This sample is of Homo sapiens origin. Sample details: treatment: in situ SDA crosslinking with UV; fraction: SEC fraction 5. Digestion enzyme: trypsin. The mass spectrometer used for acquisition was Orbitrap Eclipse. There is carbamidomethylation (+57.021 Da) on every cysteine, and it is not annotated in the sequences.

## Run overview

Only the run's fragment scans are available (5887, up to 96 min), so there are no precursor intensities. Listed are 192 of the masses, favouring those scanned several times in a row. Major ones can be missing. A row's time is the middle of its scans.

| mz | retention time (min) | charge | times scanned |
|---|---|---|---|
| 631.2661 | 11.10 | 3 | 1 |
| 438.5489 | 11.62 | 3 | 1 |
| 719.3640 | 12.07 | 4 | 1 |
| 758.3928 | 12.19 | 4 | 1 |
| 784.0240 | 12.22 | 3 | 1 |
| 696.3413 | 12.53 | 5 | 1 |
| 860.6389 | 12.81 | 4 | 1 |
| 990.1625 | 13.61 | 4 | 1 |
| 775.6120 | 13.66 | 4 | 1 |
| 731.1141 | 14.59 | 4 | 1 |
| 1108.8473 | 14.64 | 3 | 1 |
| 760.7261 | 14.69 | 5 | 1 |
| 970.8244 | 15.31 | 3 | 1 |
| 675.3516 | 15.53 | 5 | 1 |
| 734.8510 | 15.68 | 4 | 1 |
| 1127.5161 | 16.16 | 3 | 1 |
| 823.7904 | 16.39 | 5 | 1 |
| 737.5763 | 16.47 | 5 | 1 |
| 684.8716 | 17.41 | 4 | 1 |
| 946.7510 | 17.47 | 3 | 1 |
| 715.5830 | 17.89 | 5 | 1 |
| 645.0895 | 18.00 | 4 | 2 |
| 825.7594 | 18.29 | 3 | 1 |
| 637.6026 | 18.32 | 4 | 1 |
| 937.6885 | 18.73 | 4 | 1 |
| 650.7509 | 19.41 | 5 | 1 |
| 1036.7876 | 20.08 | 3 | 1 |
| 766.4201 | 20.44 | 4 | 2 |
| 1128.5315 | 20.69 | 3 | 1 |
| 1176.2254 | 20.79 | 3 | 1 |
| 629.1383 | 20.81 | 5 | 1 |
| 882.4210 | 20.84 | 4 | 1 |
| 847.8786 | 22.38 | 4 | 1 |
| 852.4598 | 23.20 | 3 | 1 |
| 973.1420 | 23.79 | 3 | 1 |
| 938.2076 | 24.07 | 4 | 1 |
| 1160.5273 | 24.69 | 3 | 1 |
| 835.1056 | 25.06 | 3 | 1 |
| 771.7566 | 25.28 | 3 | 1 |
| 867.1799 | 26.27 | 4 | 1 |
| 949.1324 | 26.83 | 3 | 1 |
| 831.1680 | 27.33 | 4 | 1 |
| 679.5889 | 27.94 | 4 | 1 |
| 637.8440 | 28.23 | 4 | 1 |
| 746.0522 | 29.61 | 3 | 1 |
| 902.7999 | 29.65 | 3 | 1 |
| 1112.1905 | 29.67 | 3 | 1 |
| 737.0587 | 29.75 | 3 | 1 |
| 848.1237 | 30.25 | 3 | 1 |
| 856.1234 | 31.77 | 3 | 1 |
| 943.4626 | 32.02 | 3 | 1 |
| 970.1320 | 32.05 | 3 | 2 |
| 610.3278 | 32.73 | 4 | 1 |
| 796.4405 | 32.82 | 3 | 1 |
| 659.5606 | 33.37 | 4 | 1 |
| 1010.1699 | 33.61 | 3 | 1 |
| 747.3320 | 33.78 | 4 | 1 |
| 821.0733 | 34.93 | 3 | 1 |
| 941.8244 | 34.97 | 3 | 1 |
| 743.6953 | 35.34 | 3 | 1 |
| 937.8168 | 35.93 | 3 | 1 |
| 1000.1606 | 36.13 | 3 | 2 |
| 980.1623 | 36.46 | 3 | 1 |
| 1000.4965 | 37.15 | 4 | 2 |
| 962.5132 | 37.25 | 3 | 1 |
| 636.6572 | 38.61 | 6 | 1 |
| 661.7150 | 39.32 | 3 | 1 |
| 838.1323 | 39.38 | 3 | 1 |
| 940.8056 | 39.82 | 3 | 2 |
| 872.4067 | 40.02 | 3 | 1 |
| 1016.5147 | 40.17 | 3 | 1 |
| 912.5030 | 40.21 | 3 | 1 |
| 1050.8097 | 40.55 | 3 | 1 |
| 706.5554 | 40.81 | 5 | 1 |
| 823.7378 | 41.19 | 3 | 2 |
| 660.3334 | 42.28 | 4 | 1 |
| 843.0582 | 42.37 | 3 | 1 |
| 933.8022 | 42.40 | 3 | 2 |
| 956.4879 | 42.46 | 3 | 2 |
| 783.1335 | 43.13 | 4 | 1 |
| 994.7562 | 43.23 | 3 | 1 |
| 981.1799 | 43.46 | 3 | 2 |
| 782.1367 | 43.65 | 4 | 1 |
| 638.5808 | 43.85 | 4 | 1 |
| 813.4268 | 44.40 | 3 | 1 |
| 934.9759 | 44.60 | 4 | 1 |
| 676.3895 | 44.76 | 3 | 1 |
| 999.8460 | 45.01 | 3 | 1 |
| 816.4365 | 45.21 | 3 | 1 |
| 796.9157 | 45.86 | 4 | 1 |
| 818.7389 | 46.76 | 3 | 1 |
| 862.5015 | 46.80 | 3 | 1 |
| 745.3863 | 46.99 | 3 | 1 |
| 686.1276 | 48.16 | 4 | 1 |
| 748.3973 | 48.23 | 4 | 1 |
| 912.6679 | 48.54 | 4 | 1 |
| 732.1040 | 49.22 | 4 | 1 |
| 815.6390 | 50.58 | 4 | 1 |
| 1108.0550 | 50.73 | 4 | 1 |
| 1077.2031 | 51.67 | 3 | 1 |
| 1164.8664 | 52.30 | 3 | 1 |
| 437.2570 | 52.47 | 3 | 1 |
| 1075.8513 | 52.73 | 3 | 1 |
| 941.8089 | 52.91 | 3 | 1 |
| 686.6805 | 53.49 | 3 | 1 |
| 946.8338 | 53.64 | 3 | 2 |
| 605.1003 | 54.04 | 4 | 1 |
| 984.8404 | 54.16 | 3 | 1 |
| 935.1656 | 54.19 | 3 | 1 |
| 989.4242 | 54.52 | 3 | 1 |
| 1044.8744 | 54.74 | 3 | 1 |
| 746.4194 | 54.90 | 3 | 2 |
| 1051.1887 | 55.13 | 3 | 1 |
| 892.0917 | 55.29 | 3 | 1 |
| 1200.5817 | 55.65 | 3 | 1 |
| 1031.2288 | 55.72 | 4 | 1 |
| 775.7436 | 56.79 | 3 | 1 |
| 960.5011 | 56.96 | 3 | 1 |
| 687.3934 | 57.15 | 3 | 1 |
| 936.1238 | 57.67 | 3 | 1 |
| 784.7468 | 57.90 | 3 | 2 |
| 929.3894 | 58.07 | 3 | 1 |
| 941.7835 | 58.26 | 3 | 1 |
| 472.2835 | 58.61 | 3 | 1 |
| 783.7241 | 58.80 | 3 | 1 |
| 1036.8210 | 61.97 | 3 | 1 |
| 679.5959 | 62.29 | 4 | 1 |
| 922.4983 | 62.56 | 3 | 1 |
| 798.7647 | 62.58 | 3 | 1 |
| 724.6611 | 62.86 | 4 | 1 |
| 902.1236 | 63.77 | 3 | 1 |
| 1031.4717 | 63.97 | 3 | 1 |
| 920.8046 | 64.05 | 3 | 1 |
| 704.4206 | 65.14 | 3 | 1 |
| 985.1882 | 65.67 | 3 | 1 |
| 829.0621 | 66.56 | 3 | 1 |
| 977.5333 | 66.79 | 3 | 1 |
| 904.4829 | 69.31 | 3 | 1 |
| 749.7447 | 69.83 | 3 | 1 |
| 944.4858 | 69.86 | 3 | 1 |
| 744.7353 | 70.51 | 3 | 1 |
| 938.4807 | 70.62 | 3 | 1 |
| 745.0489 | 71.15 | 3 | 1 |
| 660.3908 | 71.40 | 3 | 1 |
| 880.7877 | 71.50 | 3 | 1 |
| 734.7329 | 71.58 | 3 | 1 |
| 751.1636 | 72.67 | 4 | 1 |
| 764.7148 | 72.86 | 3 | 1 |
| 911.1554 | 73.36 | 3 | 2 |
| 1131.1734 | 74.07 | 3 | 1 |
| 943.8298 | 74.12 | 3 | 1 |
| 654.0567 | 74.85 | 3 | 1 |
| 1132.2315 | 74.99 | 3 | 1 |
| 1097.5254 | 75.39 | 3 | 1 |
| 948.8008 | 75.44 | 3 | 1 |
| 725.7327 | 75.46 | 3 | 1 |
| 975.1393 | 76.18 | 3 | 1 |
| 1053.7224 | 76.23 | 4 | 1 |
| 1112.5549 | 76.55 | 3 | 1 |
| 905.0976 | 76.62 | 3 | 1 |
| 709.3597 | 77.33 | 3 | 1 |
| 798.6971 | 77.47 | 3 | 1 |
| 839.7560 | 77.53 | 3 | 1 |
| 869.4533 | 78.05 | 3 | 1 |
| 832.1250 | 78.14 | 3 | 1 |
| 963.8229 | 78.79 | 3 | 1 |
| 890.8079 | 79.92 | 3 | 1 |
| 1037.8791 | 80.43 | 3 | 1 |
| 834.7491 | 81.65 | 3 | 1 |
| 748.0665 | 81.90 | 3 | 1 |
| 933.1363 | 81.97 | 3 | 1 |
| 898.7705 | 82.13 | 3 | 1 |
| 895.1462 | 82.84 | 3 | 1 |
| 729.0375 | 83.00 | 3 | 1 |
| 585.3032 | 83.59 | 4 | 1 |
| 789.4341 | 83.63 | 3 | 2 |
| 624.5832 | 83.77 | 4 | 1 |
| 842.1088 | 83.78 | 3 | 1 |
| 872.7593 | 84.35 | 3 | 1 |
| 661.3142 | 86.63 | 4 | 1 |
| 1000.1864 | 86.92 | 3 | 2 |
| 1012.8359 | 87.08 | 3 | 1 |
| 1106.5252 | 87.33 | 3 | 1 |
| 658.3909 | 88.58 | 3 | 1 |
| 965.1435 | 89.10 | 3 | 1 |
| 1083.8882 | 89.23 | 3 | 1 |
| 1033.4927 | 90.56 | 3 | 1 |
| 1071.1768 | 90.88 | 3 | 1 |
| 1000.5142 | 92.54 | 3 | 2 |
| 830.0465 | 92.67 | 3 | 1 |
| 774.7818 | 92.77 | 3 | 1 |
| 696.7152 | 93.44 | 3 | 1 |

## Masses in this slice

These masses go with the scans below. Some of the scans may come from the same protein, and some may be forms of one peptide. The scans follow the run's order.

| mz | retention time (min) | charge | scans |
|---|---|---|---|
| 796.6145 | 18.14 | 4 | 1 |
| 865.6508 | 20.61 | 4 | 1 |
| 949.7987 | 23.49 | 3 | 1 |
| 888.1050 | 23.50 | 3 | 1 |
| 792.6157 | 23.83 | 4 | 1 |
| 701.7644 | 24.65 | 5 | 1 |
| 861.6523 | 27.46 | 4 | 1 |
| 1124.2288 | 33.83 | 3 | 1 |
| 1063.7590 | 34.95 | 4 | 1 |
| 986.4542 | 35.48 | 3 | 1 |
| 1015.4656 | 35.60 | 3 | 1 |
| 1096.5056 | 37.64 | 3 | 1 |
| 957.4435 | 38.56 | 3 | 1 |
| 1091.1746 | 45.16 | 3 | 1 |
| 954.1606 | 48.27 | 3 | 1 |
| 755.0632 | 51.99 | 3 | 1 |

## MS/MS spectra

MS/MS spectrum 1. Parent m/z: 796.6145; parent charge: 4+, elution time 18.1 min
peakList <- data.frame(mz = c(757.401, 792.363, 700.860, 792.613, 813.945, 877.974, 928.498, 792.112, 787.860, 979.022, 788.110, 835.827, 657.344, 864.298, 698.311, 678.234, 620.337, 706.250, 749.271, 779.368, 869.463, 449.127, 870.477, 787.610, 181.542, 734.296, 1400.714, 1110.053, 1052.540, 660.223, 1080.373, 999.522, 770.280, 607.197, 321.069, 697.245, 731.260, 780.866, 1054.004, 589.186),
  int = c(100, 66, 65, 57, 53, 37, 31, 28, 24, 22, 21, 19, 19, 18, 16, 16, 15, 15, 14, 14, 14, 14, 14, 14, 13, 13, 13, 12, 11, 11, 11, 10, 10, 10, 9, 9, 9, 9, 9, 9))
Ion assignments:
| m/z | ion |
|---|---|
| 620.337 | y6 |
| 757.401 | y7 |
| 870.477 | y8 |
| 999.522 | y9 |
| 657.344 | y12^2+ |
| 1400.714 | y13 |
| 700.860 | y13^2+ |
| 813.945 | y15^2+ |
| 877.974 | y16^2+ |
| 928.498 | y17^2+ |
| 979.022 | y18^2+ |
| 1052.540 | y19^2+ |
| 1110.053 | y20^2+ |
| 321.069 | b2 |
| 449.127 | b4 |
| 607.197 | b6 |
| 678.234 | b7 |
| 749.271 | b8 |
| 864.298 | b9 |
| 1080.373 | b11 |
| 869.463 | y16-NH3^2+ |
| 589.186 | b6-H2O |
| 660.223 | b7-H2O |
| 731.260 | b8-H2O |
| 792.112 | precursor-H2O^4+ |
| 792.363 | precursor-NH3^4+ |
| 792.613 | precursor-NH3^4+ iso1 |
Ranked matches:
  CCGAGTAADTDM[Oxidation]TTQLISSNLELHSLSTGR, 0.99
Protein: Proteasome subunit beta type-7 (PSMB7, Q99436)

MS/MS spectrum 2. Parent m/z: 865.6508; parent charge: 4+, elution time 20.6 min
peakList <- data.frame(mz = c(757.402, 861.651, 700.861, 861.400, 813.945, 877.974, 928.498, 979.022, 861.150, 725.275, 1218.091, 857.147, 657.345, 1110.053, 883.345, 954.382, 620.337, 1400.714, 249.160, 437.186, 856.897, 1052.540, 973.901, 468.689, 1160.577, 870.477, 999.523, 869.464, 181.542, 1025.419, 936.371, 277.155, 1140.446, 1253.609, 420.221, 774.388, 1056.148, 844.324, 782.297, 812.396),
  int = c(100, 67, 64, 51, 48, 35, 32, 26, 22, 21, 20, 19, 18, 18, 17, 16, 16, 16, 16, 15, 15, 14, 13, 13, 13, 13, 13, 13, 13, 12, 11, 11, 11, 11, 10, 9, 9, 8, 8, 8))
Compared with scan 1, the neutral mass is about 276.15 Da heavier. The peaks in common include scan 1's y13, y13^2+, y15^2+, y16^2+, y17^2+, y18^2+, y19^2+ and y20^2+. Shifted by that mass: scan 1's b4 to 725.275 (b6 here), b6 to 883.345 (b8 here), b7 to 954.382 (b9 here), b8 to 1025.419 (b10 here), b9 to 1140.446 (b11 here).
Ion assignments:
| m/z | ion |
|---|---|
| 420.221 | y4 |
| 620.337 | y6 |
| 757.402 | y7 |
| 870.477 | y8 |
| 999.523 | y9 |
| 657.345 | y12^2+ |
| 1400.714 | y13 |
| 700.861 | y13^2+ |
| 813.945 | y15^2+ |
| 877.974 | y16^2+ |
| 928.498 | y17^2+ |
| 979.022 | y18^2+ |
| 1052.540 | y19^2+ |
| 1110.053 | y20^2+ |
| 1160.577 | y21^2+ |
| 1218.091 | y22^2+ |
| 812.396 | y22^3+ |
| 1253.609 | y23^2+ |
| 277.155 | b2 |
| 437.186 | b3 |
| 725.275 | b6 |
| 782.297 | b7 |
| 883.345 | b8 |
| 954.382 | b9 |
| 1025.419 | b10 |
| 1140.446 | b11 |
| 869.464 | y16-NH3^2+ |
| 936.371 | b9-H2O |
| 249.160 | a2 |
| 861.150 | precursor-H2O^4+ |
| 861.400 | precursor-NH3^4+ |
| 861.651 | precursor-NH3^4+ iso1 |
Ranked matches:
  IYCCGAGTAADTDM[Oxidation]TTQLISSNLELHSLSTGR, 0.99
Protein: Proteasome subunit beta type-7 (PSMB7, Q99436)

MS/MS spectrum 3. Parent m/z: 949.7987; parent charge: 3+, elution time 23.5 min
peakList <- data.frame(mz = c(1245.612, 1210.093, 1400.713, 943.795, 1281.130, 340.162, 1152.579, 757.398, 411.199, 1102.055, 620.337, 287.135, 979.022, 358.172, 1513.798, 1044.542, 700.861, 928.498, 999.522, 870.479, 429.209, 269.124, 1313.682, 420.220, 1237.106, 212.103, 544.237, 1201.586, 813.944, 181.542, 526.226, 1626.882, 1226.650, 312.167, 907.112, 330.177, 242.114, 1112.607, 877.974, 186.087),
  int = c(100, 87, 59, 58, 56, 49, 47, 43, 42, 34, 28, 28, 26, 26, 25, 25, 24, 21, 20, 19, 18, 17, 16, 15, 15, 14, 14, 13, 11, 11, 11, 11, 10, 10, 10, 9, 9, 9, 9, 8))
Compared with scan 1, the neutral mass is about 336.05 Da lighter. The peaks in common include scan 1's y8, y9, y13, y13^2+, y15^2+, y16^2+, y17^2+ and y18^2+.
Ion assignments:
| m/z | ion |
|---|---|
| 420.220 | y4 |
| 620.337 | y6 |
| 757.398 | y7 |
| 870.479 | y8 |
| 999.522 | y9 |
| 1112.607 | y10 |
| 1226.650 | y11 |
| 1313.682 | y12 |
| 1400.713 | y13 |
| 700.861 | y13^2+ |
| 1513.798 | y14 |
| 1626.882 | y15 |
| 813.944 | y15^2+ |
| 877.974 | y16^2+ |
| 928.498 | y17^2+ |
| 979.022 | y18^2+ |
| 1044.542 | y19^2+ |
| 1102.055 | y20^2+ |
| 1152.579 | y21^2+ |
| 1210.093 | y22^2+ |
| 1245.612 | y23^2+ |
| 1281.130 | y24^2+ |
| 907.112 | y26^3+ |
| 186.087 | b3 |
| 287.135 | b4 |
| 358.172 | b5 |
| 429.209 | b6 |
| 544.237 | b7 |
| 1201.586 | y22-NH3^2+ |
| 1237.106 | y23-NH3^2+ |
| 269.124 | b4-H2O |
| 340.162 | b5-H2O |
| 411.199 | b6-H2O |
| 526.226 | b7-H2O |
| 330.177 | a5 |
| 943.795 | precursor-H2O^3+ |
Ranked matches:
  GAGTAADTDMTTQLISSNLELHSLSTGR, 0.99
Protein: Proteasome subunit beta type-7 (PSMB7, Q99436)

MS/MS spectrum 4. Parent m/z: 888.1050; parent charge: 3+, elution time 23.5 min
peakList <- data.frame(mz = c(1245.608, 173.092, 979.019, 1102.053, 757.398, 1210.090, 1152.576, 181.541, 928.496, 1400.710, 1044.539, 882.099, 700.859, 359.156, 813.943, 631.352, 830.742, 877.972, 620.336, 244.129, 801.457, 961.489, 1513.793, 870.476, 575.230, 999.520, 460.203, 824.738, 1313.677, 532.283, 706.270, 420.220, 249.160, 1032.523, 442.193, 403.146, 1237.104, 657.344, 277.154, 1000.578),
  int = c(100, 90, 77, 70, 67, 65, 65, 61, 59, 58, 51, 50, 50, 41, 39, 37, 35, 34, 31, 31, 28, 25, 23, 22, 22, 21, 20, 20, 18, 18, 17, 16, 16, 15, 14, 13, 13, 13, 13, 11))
Relative to scan 3, this peptide measures about 185.08 Da lighter. Recurring here: scan 3's y16^2+, y17^2+, y18^2+, y19^2+, y20^2+, y21^2+, y22^2+ and y23^2+. Shifted by that mass: that scan's b5 to 173.092 (b2 here), b6 to 244.129 (b3 here), b7 to 359.156 (b4 here).
Ion assignments:
| m/z | ion |
|---|---|
| 420.220 | y4 |
| 620.336 | y6 |
| 757.398 | y7 |
| 870.476 | y8 |
| 999.520 | y9 |
| 1313.677 | y12 |
| 657.344 | y12^2+ |
| 1400.710 | y13 |
| 700.859 | y13^2+ |
| 1513.793 | y14 |
| 813.943 | y15^2+ |
| 877.972 | y16^2+ |
| 928.496 | y17^2+ |
| 979.019 | y18^2+ |
| 1044.539 | y19^2+ |
| 1102.053 | y20^2+ |
| 1152.576 | y21^2+ |
| 1210.090 | y22^2+ |
| 1245.608 | y23^2+ |
| 830.742 | y23^3+ |
| 173.092 | b2 |
| 244.129 | b3 |
| 359.156 | b4 |
| 460.203 | b5 |
| 575.230 | b6 |
| 706.270 | b7 |
| 1237.104 | y23-NH3^2+ |
| 442.193 | b5-H2O |
| 882.099 | precursor-H2O^3+ |
| 403.146 | internal ADTD |
Ranked matches:
  TAADTDMTTQLISSNLELHSLSTGR, 0.99
Protein: Proteasome subunit beta type-7 (PSMB7, Q99436)

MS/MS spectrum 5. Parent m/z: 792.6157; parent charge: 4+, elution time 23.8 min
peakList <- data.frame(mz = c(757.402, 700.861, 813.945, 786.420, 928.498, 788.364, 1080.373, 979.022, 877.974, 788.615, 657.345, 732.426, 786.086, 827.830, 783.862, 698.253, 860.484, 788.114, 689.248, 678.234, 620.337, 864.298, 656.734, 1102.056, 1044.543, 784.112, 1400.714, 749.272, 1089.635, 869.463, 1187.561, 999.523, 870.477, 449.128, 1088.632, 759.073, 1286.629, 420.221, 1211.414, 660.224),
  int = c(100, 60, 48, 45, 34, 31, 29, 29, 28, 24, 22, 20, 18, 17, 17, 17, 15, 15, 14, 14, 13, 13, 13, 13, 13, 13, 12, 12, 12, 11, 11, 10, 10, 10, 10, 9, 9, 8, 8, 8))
Compared with scan 1, this peptide measures about 16.00 Da lighter. Recurring here: scan 1's y9, y12^2+, y13, y13^2+, y15^2+, y16^2+, y17^2+ and y18^2+. Moved by the same mass, divided by the ion's charge: scan 1's y19^2+ to 1044.543, y20^2+ to 1102.056.
Ion assignments:
| m/z | ion |
|---|---|
| 420.221 | y4 |
| 620.337 | y6 |
| 757.402 | y7 |
| 870.477 | y8 |
| 999.523 | y9 |
| 657.345 | y12^2+ |
| 1400.714 | y13 |
| 700.861 | y13^2+ |
| 813.945 | y15^2+ |
| 877.974 | y16^2+ |
| 928.498 | y17^2+ |
| 979.022 | y18^2+ |
| 1044.543 | y19^2+ |
| 1102.056 | y20^2+ |
| 449.128 | b4 |
| 678.234 | b7 |
| 749.272 | b8 |
| 864.298 | b9 |
| 1080.373 | b11 |
| 1211.414 | b12 |
| 869.463 | y16-NH3^2+ |
| 660.224 | b7-H2O |
| 788.114 | precursor-H2O^4+ |
| 788.364 | precursor-NH3^4+ |
| 788.615 | precursor-NH3^4+ iso1 |
Ranked matches:
  CCGAGTAADTDMTTQLISSNLELHSLSTGR, 0.99
Protein: Proteasome subunit beta type-7 (PSMB7, Q99436)

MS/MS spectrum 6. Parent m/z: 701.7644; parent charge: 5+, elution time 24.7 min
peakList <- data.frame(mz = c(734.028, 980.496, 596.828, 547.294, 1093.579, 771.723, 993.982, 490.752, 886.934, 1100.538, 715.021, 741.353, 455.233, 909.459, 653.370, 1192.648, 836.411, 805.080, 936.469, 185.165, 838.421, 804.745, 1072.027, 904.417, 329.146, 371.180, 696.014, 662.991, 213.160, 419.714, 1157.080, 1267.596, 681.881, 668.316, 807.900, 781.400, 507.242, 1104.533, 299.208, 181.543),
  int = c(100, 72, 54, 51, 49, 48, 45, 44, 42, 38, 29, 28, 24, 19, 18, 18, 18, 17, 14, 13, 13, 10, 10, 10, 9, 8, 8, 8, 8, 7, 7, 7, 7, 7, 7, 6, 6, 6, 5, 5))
Ion assignments:
| m/z | ion |
|---|---|
| 507.242 | y5 |
| 741.353 | y7 |
| 371.180 | y7^2+ |
| 904.417 | y8 |
| 1104.533 | y10 |
| 1267.596 | y11 |
| 807.900 | y14^2+ |
| 836.411 | y15^2+ |
| 886.934 | y16^2+ |
| 936.469 | y17^2+ |
| 993.982 | y18^2+ |
| 662.991 | y18^3+ |
| 696.014 | y19^3+ |
| 1072.027 | y20^2+ |
| 715.021 | y20^3+ |
| 1100.538 | y21^2+ |
| 734.028 | y21^3+ |
| 1157.080 | y22^2+ |
| 771.723 | y22^3+ |
| 804.745 | y23^3+ |
| 668.316 | b5 |
| 781.400 | b6 |
| 838.421 | b7 |
| 419.714 | b7^2+ |
| 909.459 | b8 |
| 455.233 | b8^2+ |
| 980.496 | b9 |
| 490.752 | b9^2+ |
| 1093.579 | b10 |
| 547.294 | b10^2+ |
| 1192.648 | b11 |
| 596.828 | b11^2+ |
| 653.370 | b12^2+ |
| 681.881 | b13^2+ |
| 185.165 | internal LV-CO |
| 213.160 | internal LV |
| 329.146 | internal GGVD |
| 805.080 | y23^3+ iso1 |
Ranked matches:
  RYQGYIGAALVLGGVDVTGPHLYSIYPHGSTDK, 0.99
Protein: Proteasome subunit beta type-7 (PSMB7, Q99436)

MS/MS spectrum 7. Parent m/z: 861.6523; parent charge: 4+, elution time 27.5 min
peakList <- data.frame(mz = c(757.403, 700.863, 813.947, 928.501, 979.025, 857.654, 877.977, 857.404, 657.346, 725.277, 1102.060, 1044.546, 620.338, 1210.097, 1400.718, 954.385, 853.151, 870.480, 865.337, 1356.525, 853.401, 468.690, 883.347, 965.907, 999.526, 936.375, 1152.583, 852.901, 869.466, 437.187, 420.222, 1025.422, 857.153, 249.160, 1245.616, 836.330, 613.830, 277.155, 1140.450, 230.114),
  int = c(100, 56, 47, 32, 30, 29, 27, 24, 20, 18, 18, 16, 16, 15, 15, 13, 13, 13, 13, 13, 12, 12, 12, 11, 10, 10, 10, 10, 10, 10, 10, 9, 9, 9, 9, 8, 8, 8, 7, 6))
Compared with scan 2, this peptide measures about 15.99 Da lighter. Shared peaks include scan 2's y9, y12^2+, y13, y13^2+, y15^2+, y16^2+, y17^2+ and y18^2+. Shifted by that mass, divided by the ion's charge: that scan's y19^2+ to 1044.546, y20^2+ to 1102.060, y21^2+ to 1152.583, y22^2+ to 1210.097, y23^2+ to 1245.616.
Ion assignments:
| m/z | ion |
|---|---|
| 420.222 | y4 |
| 620.338 | y6 |
| 757.403 | y7 |
| 870.480 | y8 |
| 999.526 | y9 |
| 613.830 | y11^2+ |
| 657.346 | y12^2+ |
| 1400.718 | y13 |
| 700.863 | y13^2+ |
| 813.947 | y15^2+ |
| 877.977 | y16^2+ |
| 928.501 | y17^2+ |
| 979.025 | y18^2+ |
| 1044.546 | y19^2+ |
| 1102.060 | y20^2+ |
| 1152.583 | y21^2+ |
| 1210.097 | y22^2+ |
| 1245.616 | y23^2+ |
| 277.155 | b2 |
| 437.187 | b3 |
| 725.277 | b6 |
| 883.347 | b8 |
| 954.385 | b9 |
| 1025.422 | b10 |
| 1140.450 | b11 |
| 1356.525 | b13 |
| 869.466 | y16-NH3^2+ |
| 865.337 | b8-H2O |
| 936.375 | b9-H2O |
| 249.160 | a2 |
| 857.153 | precursor-H2O^4+ |
| 857.404 | precursor-NH3^4+ |
| 230.114 | internal TQ |
| 857.654 | precursor-NH3^4+ iso1 |
Ranked matches:
  IYCCGAGTAADTDMTTQLISSNLELHSLSTGR, 0.99
Protein: Proteasome subunit beta type-7 (PSMB7, Q99436)

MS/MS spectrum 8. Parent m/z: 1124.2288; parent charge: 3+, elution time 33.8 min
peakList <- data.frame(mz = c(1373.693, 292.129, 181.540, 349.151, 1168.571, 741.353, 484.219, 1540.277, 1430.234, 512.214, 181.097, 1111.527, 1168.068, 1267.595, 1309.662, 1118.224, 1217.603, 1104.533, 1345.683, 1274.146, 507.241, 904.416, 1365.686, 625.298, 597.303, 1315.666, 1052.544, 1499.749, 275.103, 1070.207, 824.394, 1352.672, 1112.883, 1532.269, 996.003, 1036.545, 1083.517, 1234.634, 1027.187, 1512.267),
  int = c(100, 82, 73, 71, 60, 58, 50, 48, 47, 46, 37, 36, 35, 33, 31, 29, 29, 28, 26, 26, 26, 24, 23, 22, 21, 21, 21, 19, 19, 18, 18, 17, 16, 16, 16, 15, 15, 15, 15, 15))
Compared with scan 6, the neutral mass is about 134.12 Da lighter. The peaks in common include that scan's y5, y7, y8, y10 and y11.
Ion assignments:
| m/z | ion |
|---|---|
| 507.241 | y5 |
| 741.353 | y7 |
| 904.416 | y8 |
| 1104.533 | y10 |
| 1267.595 | y11 |
| 1111.527 | y21^2+ |
| 1168.068 | y22^2+ |
| 1217.603 | y23^2+ |
| 1274.146 | y24^2+ |
| 1309.662 | y25^2+ |
| 1373.693 | y27^2+ |
| 1430.234 | y28^2+ |
| 1540.277 | y30^2+ |
| 1027.187 | y30^3+ |
| 292.129 | b2 |
| 349.151 | b3 |
| 512.214 | b4 |
| 625.298 | b5 |
| 824.394 | b8 |
| 1036.545 | b10 |
| 1499.749 | b15 |
| 996.003 | b20^2+ |
| 1052.544 | b21^2+ |
| 1315.666 | b25^2+ |
| 275.103 | b2-NH3 |
| 484.219 | a4 |
| 597.303 | a5 |
| 1118.224 | precursor-H2O^3+ |
| 1168.571 | y22^2+ iso1 |
Ranked matches:
  YQGYIGAALVLGGVDVTGPHLYSIYPHGSTDK + a sodium ion in place of a proton (+21.982 Da) (site open), 0.90
Protein: Proteasome subunit beta type-7 (PSMB7, Q99436)

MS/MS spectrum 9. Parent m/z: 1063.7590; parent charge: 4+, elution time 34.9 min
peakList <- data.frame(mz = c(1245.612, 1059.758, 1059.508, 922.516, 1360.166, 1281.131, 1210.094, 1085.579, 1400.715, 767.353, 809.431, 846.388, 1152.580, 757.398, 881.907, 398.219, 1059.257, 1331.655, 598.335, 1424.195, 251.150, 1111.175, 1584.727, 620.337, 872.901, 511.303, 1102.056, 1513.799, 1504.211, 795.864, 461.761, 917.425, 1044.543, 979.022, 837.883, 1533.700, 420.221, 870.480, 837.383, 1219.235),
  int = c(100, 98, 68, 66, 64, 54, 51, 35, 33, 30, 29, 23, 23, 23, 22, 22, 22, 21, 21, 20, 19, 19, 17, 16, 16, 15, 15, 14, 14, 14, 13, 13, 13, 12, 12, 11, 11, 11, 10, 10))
Compared with scan 7, the neutral mass is about 808.43 Da heavier. Recurring here: that scan's y7, y8, y13, y18^2+, y19^2+, y20^2+, y21^2+ and y22^2+. Moved by the same mass: that scan's b2 to 1085.579 (b9 here), b3 to 1245.612 (b10 here), b6 to 1533.700 (b13 here).
Ion assignments:
| m/z | ion |
|---|---|
| 420.221 | y4 |
| 620.337 | y6 |
| 757.398 | y7 |
| 870.480 | y8 |
| 1400.715 | y13 |
| 1513.799 | y14 |
| 979.022 | y18^2+ |
| 1044.543 | y19^2+ |
| 1102.056 | y20^2+ |
| 1152.580 | y21^2+ |
| 1210.094 | y22^2+ |
| 1281.131 | y24^2+ |
| 1331.655 | y25^2+ |
| 1360.166 | y26^2+ |
| 1424.195 | y28^2+ |
| 1504.211 | y29^2+ |
| 251.150 | b2 |
| 398.219 | b3 |
| 511.303 | b4 |
| 598.335 | b5 |
| 809.431 | b7 |
| 922.516 | b8 |
| 461.761 | b8^2+ |
| 1085.579 | b9 |
| 1245.612 | b10 |
| 1533.700 | b13 |
| 767.353 | b13^2+ |
| 795.864 | b14^2+ |
| 846.388 | b15^2+ |
| 881.907 | b16^2+ |
| 917.425 | b17^2+ |
| 837.383 | b15-H2O^2+ |
| 872.901 | b16-H2O^2+ |
| 1059.257 | precursor-H2O^4+ |
| 1059.508 | precursor-NH3^4+ |
| 837.883 | b15-H2O^2+ iso1 |
| 1059.758 | precursor-NH3^4+ iso1 |
Ranked matches:
  IHFISPNIYCCGAGTAADTDMTTQLISSNLELHSLSTGR, 0.99
Protein: Proteasome subunit beta type-7 (PSMB7, Q99436)

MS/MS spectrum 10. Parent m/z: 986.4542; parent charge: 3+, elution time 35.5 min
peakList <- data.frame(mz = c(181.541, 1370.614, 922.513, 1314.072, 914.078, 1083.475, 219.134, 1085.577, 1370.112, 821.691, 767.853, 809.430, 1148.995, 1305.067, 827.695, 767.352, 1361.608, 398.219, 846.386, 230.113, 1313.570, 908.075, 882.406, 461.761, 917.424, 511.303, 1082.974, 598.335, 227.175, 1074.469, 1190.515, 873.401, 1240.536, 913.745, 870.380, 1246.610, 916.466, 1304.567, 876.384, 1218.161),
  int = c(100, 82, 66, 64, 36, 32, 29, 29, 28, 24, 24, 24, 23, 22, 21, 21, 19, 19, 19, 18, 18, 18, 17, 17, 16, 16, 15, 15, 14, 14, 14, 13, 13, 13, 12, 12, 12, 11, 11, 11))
Relative to scan 9, this peptide measures about 1294.67 Da lighter. Shared peaks include that scan's b5, b7, b8, b8^2+, b9, b13^2+, b15^2+ and b17^2+. Moved by the same mass: scan 9's y14 to 219.134 (y2 here).
Ion assignments:
| m/z | ion |
|---|---|
| 219.134 | y2 |
| 398.219 | b3 |
| 511.303 | b4 |
| 598.335 | b5 |
| 809.430 | b7 |
| 922.513 | b8 |
| 461.761 | b8^2+ |
| 1085.577 | b9 |
| 767.352 | b13^2+ |
| 846.386 | b15^2+ |
| 917.424 | b17^2+ |
| 1082.974 | b20^2+ |
| 1313.570 | b24^2+ |
| 1370.112 | b25^2+ |
| 1074.469 | b20-NH3^2+ |
| 1190.515 | b22-NH3^2+ |
| 1240.536 | b23-H2O^2+ |
| 1304.567 | b24-H2O^2+ |
| 1305.067 | b24-NH3^2+ |
| 1361.608 | b25-NH3^2+ |
| 227.175 | internal LI |
| 230.113 | internal TQ |
| 767.853 | b13^2+ iso1 |
| 1083.475 | b20^2+ iso1 |
| 1370.614 | b25^2+ iso1 |
Ranked matches:
  IHFISPNIYCCGAGTAADTDMTTQLIS, 0.90
Protein: Proteasome subunit beta type-7 (PSMB7, Q99436)

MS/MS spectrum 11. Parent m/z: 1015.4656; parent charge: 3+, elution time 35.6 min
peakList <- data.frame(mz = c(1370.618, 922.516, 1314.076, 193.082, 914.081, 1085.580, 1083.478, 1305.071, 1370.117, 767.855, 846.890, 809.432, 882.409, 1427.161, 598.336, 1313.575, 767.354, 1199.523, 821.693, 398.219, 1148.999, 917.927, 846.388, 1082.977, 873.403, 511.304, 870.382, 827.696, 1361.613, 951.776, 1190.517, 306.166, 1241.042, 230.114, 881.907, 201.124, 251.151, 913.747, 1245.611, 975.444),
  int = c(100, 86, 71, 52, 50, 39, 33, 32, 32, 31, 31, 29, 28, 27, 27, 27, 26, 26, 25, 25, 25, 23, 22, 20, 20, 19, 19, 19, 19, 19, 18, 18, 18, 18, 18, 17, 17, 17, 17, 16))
Compared with scan 10, the neutral mass is about 87.03 Da heavier. The peaks in common include that scan's b7, b8, b9, b13^2+, b15^2+, b20^2+, b24^2+ and b25^2+. Moved by the same mass: scan 10's y2 to 306.166 (y3 here).
Ion assignments:
| m/z | ion |
|---|---|
| 193.082 | y2 |
| 306.166 | y3 |
| 251.151 | b2 |
| 398.219 | b3 |
| 511.304 | b4 |
| 598.336 | b5 |
| 809.432 | b7 |
| 922.516 | b8 |
| 1085.580 | b9 |
| 1245.611 | b10 |
| 767.354 | b13^2+ |
| 846.388 | b15^2+ |
| 881.907 | b16^2+ |
| 1082.977 | b20^2+ |
| 1313.575 | b24^2+ |
| 1370.117 | b25^2+ |
| 1190.517 | b22-NH3^2+ |
| 1241.042 | b23-NH3^2+ |
| 1305.071 | b24-NH3^2+ |
| 1361.613 | b25-NH3^2+ |
| 201.124 | internal IS |
| 230.114 | internal TQ |
| 767.855 | b13^2+ iso1 |
| 846.890 | b15^2+ iso1 |
| 882.409 | b16^2+ iso1 |
| 1083.478 | b20^2+ iso1 |
| 1314.076 | b24^2+ iso1 |
| 1370.618 | b25^2+ iso1 |
Ranked matches:
  IHFISPNIYCCGAGTAADTDMTTQLISS, 0.99
Protein: Proteasome subunit beta type-7 (PSMB7, Q99436)

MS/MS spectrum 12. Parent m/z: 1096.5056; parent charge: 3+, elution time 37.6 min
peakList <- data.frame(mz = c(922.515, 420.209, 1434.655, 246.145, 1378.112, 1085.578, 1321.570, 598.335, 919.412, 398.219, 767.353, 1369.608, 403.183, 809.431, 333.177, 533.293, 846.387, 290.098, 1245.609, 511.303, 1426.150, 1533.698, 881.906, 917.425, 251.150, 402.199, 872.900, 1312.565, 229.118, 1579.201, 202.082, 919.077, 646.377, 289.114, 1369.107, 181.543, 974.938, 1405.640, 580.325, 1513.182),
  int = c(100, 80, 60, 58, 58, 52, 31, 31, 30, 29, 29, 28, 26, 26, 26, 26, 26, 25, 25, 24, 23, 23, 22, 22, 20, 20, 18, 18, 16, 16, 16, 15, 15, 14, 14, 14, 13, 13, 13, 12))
Against scan 11, this peptide measures about 243.12 Da heavier. Shared peaks include scan 11's b5, b7, b8, b9, b10, b13^2+, b15^2+ and b16^2+.
Ion assignments:
| m/z | ion |
|---|---|
| 246.145 | y2 |
| 333.177 | y3 |
| 420.209 | y4 |
| 533.293 | y5 |
| 646.377 | y6 |
| 251.150 | b2 |
| 398.219 | b3 |
| 511.303 | b4 |
| 598.335 | b5 |
| 809.431 | b7 |
| 922.515 | b8 |
| 1085.578 | b9 |
| 1245.609 | b10 |
| 1405.640 | b11 |
| 1533.698 | b13 |
| 767.353 | b13^2+ |
| 846.387 | b15^2+ |
| 881.906 | b16^2+ |
| 917.425 | b17^2+ |
| 974.938 | b18^2+ |
| 1321.570 | b24^2+ |
| 1378.112 | b25^2+ |
| 1434.655 | b26^2+ |
| 229.118 | y2-NH3 |
| 402.199 | y4-H2O |
| 403.183 | y4-NH3 |
| 1579.201 | y29-NH3^2+ |
| 580.325 | b5-H2O |
| 872.900 | b16-H2O^2+ |
| 1312.565 | b24-H2O^2+ |
| 1369.107 | b25-H2O^2+ |
| 1369.608 | b25-NH3^2+ |
| 1426.150 | b26-NH3^2+ |
| 1513.182 | b28-NH3^2+ |
| 202.082 | internal SN |
| 289.114 | internal SSN |
Ranked matches:
  IHFISPNIYCCGAGTAADTDM[Oxidation]TTQLISSNL, 0.99
Protein: Proteasome subunit beta type-7 (PSMB7, Q99436)

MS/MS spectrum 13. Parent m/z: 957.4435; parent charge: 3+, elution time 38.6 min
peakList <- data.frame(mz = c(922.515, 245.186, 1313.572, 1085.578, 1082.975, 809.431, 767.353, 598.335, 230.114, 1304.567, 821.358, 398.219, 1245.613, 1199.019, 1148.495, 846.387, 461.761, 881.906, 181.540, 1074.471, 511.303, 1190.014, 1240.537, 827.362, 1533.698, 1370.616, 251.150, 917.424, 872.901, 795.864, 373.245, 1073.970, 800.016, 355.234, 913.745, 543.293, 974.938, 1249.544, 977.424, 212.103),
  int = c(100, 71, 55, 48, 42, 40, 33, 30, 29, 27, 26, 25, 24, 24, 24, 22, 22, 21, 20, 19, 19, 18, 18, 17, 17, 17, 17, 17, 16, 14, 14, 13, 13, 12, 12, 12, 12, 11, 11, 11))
Compared with scan 10, the neutral mass is about 87.03 Da lighter. The peaks in common include scan 10's b8, b8^2+, b9, b13^2+, b15^2+, b17^2+, b20^2+ and b24^2+.
Ion assignments:
| m/z | ion |
|---|---|
| 245.186 | y2 |
| 373.245 | y3 |
| 251.150 | b2 |
| 398.219 | b3 |
| 511.303 | b4 |
| 598.335 | b5 |
| 809.431 | b7 |
| 922.515 | b8 |
| 461.761 | b8^2+ |
| 1085.578 | b9 |
| 543.293 | b9^2+ |
| 1245.613 | b10 |
| 1533.698 | b13 |
| 767.353 | b13^2+ |
| 795.864 | b14^2+ |
| 846.387 | b15^2+ |
| 881.906 | b16^2+ |
| 917.424 | b17^2+ |
| 974.938 | b18^2+ |
| 1082.975 | b20^2+ |
| 1148.495 | b21^2+ |
| 1199.019 | b22^2+ |
| 1249.544 | b23^2+ |
| 1313.572 | b24^2+ |
| 355.234 | y3-H2O |
| 1370.616 | y25-NH3^2+ |
| 872.901 | b16-H2O^2+ |
| 1073.970 | b20-H2O^2+ |
| 1074.471 | b20-NH3^2+ |
| 1190.014 | b22-H2O^2+ |
| 1240.537 | b23-H2O^2+ |
| 1304.567 | b24-H2O^2+ |
| 212.103 | internal PN |
| 230.114 | internal TQ |
Ranked matches:
  IHFISPNIYCCGAGTAADTDMTTQLI, 0.99
Protein: Proteasome subunit beta type-7 (PSMB7, Q99436)

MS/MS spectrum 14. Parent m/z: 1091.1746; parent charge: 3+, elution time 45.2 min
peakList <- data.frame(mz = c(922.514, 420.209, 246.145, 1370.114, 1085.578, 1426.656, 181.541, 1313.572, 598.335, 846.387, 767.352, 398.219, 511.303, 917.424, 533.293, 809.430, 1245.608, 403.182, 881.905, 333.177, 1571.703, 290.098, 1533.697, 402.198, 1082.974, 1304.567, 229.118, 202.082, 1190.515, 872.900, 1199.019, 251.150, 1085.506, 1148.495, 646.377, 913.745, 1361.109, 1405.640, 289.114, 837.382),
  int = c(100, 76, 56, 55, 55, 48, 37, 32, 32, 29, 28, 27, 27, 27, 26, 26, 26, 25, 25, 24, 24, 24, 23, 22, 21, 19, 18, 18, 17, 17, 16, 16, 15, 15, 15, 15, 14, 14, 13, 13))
Relative to scan 12, the neutral mass is about 15.99 Da lighter. Shared peaks include scan 12's b15^2+, b16^2+, b17^2+, y2, y3, y4, y5 and y6. Moved by the same mass, divided by the ion's charge: that scan's b24^2+ to 1313.572, b25^2+ to 1370.114, b26^2+ to 1426.656.
Ion assignments:
| m/z | ion |
|---|---|
| 246.145 | y2 |
| 333.177 | y3 |
| 420.209 | y4 |
| 533.293 | y5 |
| 646.377 | y6 |
| 251.150 | b2 |
| 398.219 | b3 |
| 511.303 | b4 |
| 598.335 | b5 |
| 809.430 | b7 |
| 922.514 | b8 |
| 1085.578 | b9 |
| 1245.608 | b10 |
| 1405.640 | b11 |
| 1533.697 | b13 |
| 767.352 | b13^2+ |
| 846.387 | b15^2+ |
| 881.905 | b16^2+ |
| 917.424 | b17^2+ |
| 1082.974 | b20^2+ |
| 1148.495 | b21^2+ |
| 1199.019 | b22^2+ |
| 1313.572 | b24^2+ |
| 1370.114 | b25^2+ |
| 1426.656 | b26^2+ |
| 229.118 | y2-NH3 |
| 402.198 | y4-H2O |
| 403.182 | y4-NH3 |
| 837.382 | b15-H2O^2+ |
| 872.900 | b16-H2O^2+ |
| 1190.515 | b22-NH3^2+ |
| 1304.567 | b24-H2O^2+ |
| 1361.109 | b25-H2O^2+ |
| 1085.506 | precursor-NH3^3+ |
| 202.082 | internal SN |
| 289.114 | internal SSN |
Ranked matches:
  IHFISPNIYCCGAGTAADTDMTTQLISSNL, 0.99
Protein: Proteasome subunit beta type-7 (PSMB7, Q99436)

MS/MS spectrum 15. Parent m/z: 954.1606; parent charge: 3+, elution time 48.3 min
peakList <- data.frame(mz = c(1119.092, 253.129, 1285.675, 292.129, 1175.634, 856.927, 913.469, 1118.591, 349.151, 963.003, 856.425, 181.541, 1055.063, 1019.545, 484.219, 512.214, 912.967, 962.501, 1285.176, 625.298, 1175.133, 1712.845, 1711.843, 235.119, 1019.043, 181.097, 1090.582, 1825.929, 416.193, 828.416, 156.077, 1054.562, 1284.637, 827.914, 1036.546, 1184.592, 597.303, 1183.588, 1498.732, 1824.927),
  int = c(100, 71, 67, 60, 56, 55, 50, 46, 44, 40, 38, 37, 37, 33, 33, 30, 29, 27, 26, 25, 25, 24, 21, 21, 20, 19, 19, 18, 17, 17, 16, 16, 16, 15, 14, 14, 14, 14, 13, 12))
Relative to scan 8, this peptide measures about 510.20 Da lighter. The peaks in common include that scan's b2, b3, b4, b5 and b10. Moved by the same mass, divided by the ion's charge: scan 8's y21^2+ to 856.425 (y16^2+ here), y22^2+ to 912.967 (y17^2+ here), y23^2+ to 962.501 (y18^2+ here), y24^2+ to 1019.043 (y19^2+ here), y25^2+ to 1054.562 (y20^2+ here).
Ion assignments:
| m/z | ion |
|---|---|
| 156.077 | y1 |
| 253.129 | y2 |
| 416.193 | y3 |
| 1183.588 | y10 |
| 1284.637 | y11 |
| 1498.732 | y13 |
| 827.914 | y15^2+ |
| 1711.843 | y16 |
| 856.425 | y16^2+ |
| 1824.927 | y17 |
| 912.967 | y17^2+ |
| 962.501 | y18^2+ |
| 1019.043 | y19^2+ |
| 1054.562 | y20^2+ |
| 1118.591 | y22^2+ |
| 1175.133 | y23^2+ |
| 1285.176 | y25^2+ |
| 292.129 | b2 |
| 349.151 | b3 |
| 512.214 | b4 |
| 625.298 | b5 |
| 1036.546 | b10 |
| 235.119 | y2-H2O |
| 484.219 | a4 |
| 597.303 | a5 |
| 828.416 | y15^2+ iso1 |
| 856.927 | y16^2+ iso1 |
| 913.469 | y17^2+ iso1 |
| 963.003 | y18^2+ iso1 |
| 1019.545 | y19^2+ iso1 |
| 1055.063 | y20^2+ iso1 |
| 1119.092 | y22^2+ iso1 |
| 1175.634 | y23^2+ iso1 |
| 1184.592 | y10 iso1 |
| 1285.675 | y25^2+ iso1 |
| 1712.845 | y16 iso1 |
| 1825.929 | y17 iso1 |
Ranked matches:
  YQGYIGAALVLGGVDVTGPHLYSIYPH, 0.99
Protein: Proteasome subunit beta type-7 (PSMB7, Q99436)

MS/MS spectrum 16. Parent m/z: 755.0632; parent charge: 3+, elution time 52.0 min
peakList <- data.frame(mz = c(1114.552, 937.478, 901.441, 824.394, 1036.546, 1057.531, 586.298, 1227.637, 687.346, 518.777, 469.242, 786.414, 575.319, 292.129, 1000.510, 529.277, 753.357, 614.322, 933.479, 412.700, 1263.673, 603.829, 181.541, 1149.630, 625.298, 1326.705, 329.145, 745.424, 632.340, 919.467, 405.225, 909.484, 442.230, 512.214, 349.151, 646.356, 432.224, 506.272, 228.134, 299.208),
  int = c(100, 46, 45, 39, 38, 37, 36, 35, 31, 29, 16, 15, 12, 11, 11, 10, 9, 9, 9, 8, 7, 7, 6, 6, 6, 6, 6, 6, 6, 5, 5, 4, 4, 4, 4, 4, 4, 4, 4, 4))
Compared with scan 15, this peptide measures about 597.29 Da lighter. The peaks in common include that scan's b2, b3, b4, b5 and b10. Shifted by that mass: scan 15's y10 to 586.298 (y5 here), y11 to 687.346 (y6 here), y13 to 901.441 (y8 here), y16 to 1114.552 (y11 here), y17 to 1227.637 (y12 here).
Ion assignments:
| m/z | ion |
|---|---|
| 432.224 | y3 |
| 529.277 | y4 |
| 586.298 | y5 |
| 687.346 | y6 |
| 786.414 | y7 |
| 901.441 | y8 |
| 1000.510 | y9 |
| 1057.531 | y10 |
| 1114.552 | y11 |
| 1227.637 | y12 |
| 614.322 | y12^2+ |
| 1326.705 | y13 |
| 292.129 | b2 |
| 349.151 | b3 |
| 512.214 | b4 |
| 625.298 | b5 |
| 753.357 | b7 |
| 824.394 | b8 |
| 937.478 | b9 |
| 1036.546 | b10 |
| 1149.630 | b11 |
| 1263.673 | b13 |
| 919.467 | b9-H2O |
| 909.484 | a9 |
| 228.134 | internal LGG |
| 329.145 | internal GGVD |
| 405.225 | internal GPHL |
Ranked matches:
  YQGYIGAALVLGGVDVTGPHLY, 0.99
Protein: Proteasome subunit beta type-7 (PSMB7, Q99436)

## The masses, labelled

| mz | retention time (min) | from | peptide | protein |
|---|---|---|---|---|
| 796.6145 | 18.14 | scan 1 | CCGAGTAADTDM[Oxidation]TTQLISSNLELHSLSTGR | PSMB7 |
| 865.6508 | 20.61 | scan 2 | IYCCGAGTAADTDM[Oxidation]TTQLISSNLELHSLSTGR | PSMB7 |
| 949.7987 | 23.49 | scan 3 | GAGTAADTDMTTQLISSNLELHSLSTGR | PSMB7 |
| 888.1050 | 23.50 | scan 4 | TAADTDMTTQLISSNLELHSLSTGR | PSMB7 |
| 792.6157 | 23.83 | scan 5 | CCGAGTAADTDMTTQLISSNLELHSLSTGR | PSMB7 |
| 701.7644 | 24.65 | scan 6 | RYQGYIGAALVLGGVDVTGPHLYSIYPHGSTDK | PSMB7 |
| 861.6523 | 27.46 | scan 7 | IYCCGAGTAADTDMTTQLISSNLELHSLSTGR | PSMB7 |
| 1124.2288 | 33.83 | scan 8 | YQGYIGAALVLGGVDVTGPHLYSIYPHGSTDK with a sodium ion in place of a proton (+21.982 Da); the site is not settled | PSMB7 |
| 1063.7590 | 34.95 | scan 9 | IHFISPNIYCCGAGTAADTDMTTQLISSNLELHSLSTGR | PSMB7 |
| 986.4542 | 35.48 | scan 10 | IHFISPNIYCCGAGTAADTDMTTQLIS | PSMB7 |
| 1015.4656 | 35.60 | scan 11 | IHFISPNIYCCGAGTAADTDMTTQLISS | PSMB7 |
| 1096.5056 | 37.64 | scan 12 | IHFISPNIYCCGAGTAADTDM[Oxidation]TTQLISSNL | PSMB7 |
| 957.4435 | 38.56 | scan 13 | IHFISPNIYCCGAGTAADTDMTTQLI | PSMB7 |
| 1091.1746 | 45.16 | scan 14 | IHFISPNIYCCGAGTAADTDMTTQLISSNL | PSMB7 |
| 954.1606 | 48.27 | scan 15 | YQGYIGAALVLGGVDVTGPHLYSIYPH | PSMB7 |
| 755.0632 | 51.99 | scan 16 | YQGYIGAALVLGGVDVTGPHLY | PSMB7 |

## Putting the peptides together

- Scans 1, 2, 3, 4, 5, 6, 7, 8, 9, 10, 11, 12, 13, 14, 15 and 16: 13 peptides of Proteasome subunit beta type-7 (PSMB7, Q99436). These scans cover residues 77-115 and 132-164 of its 277 residues.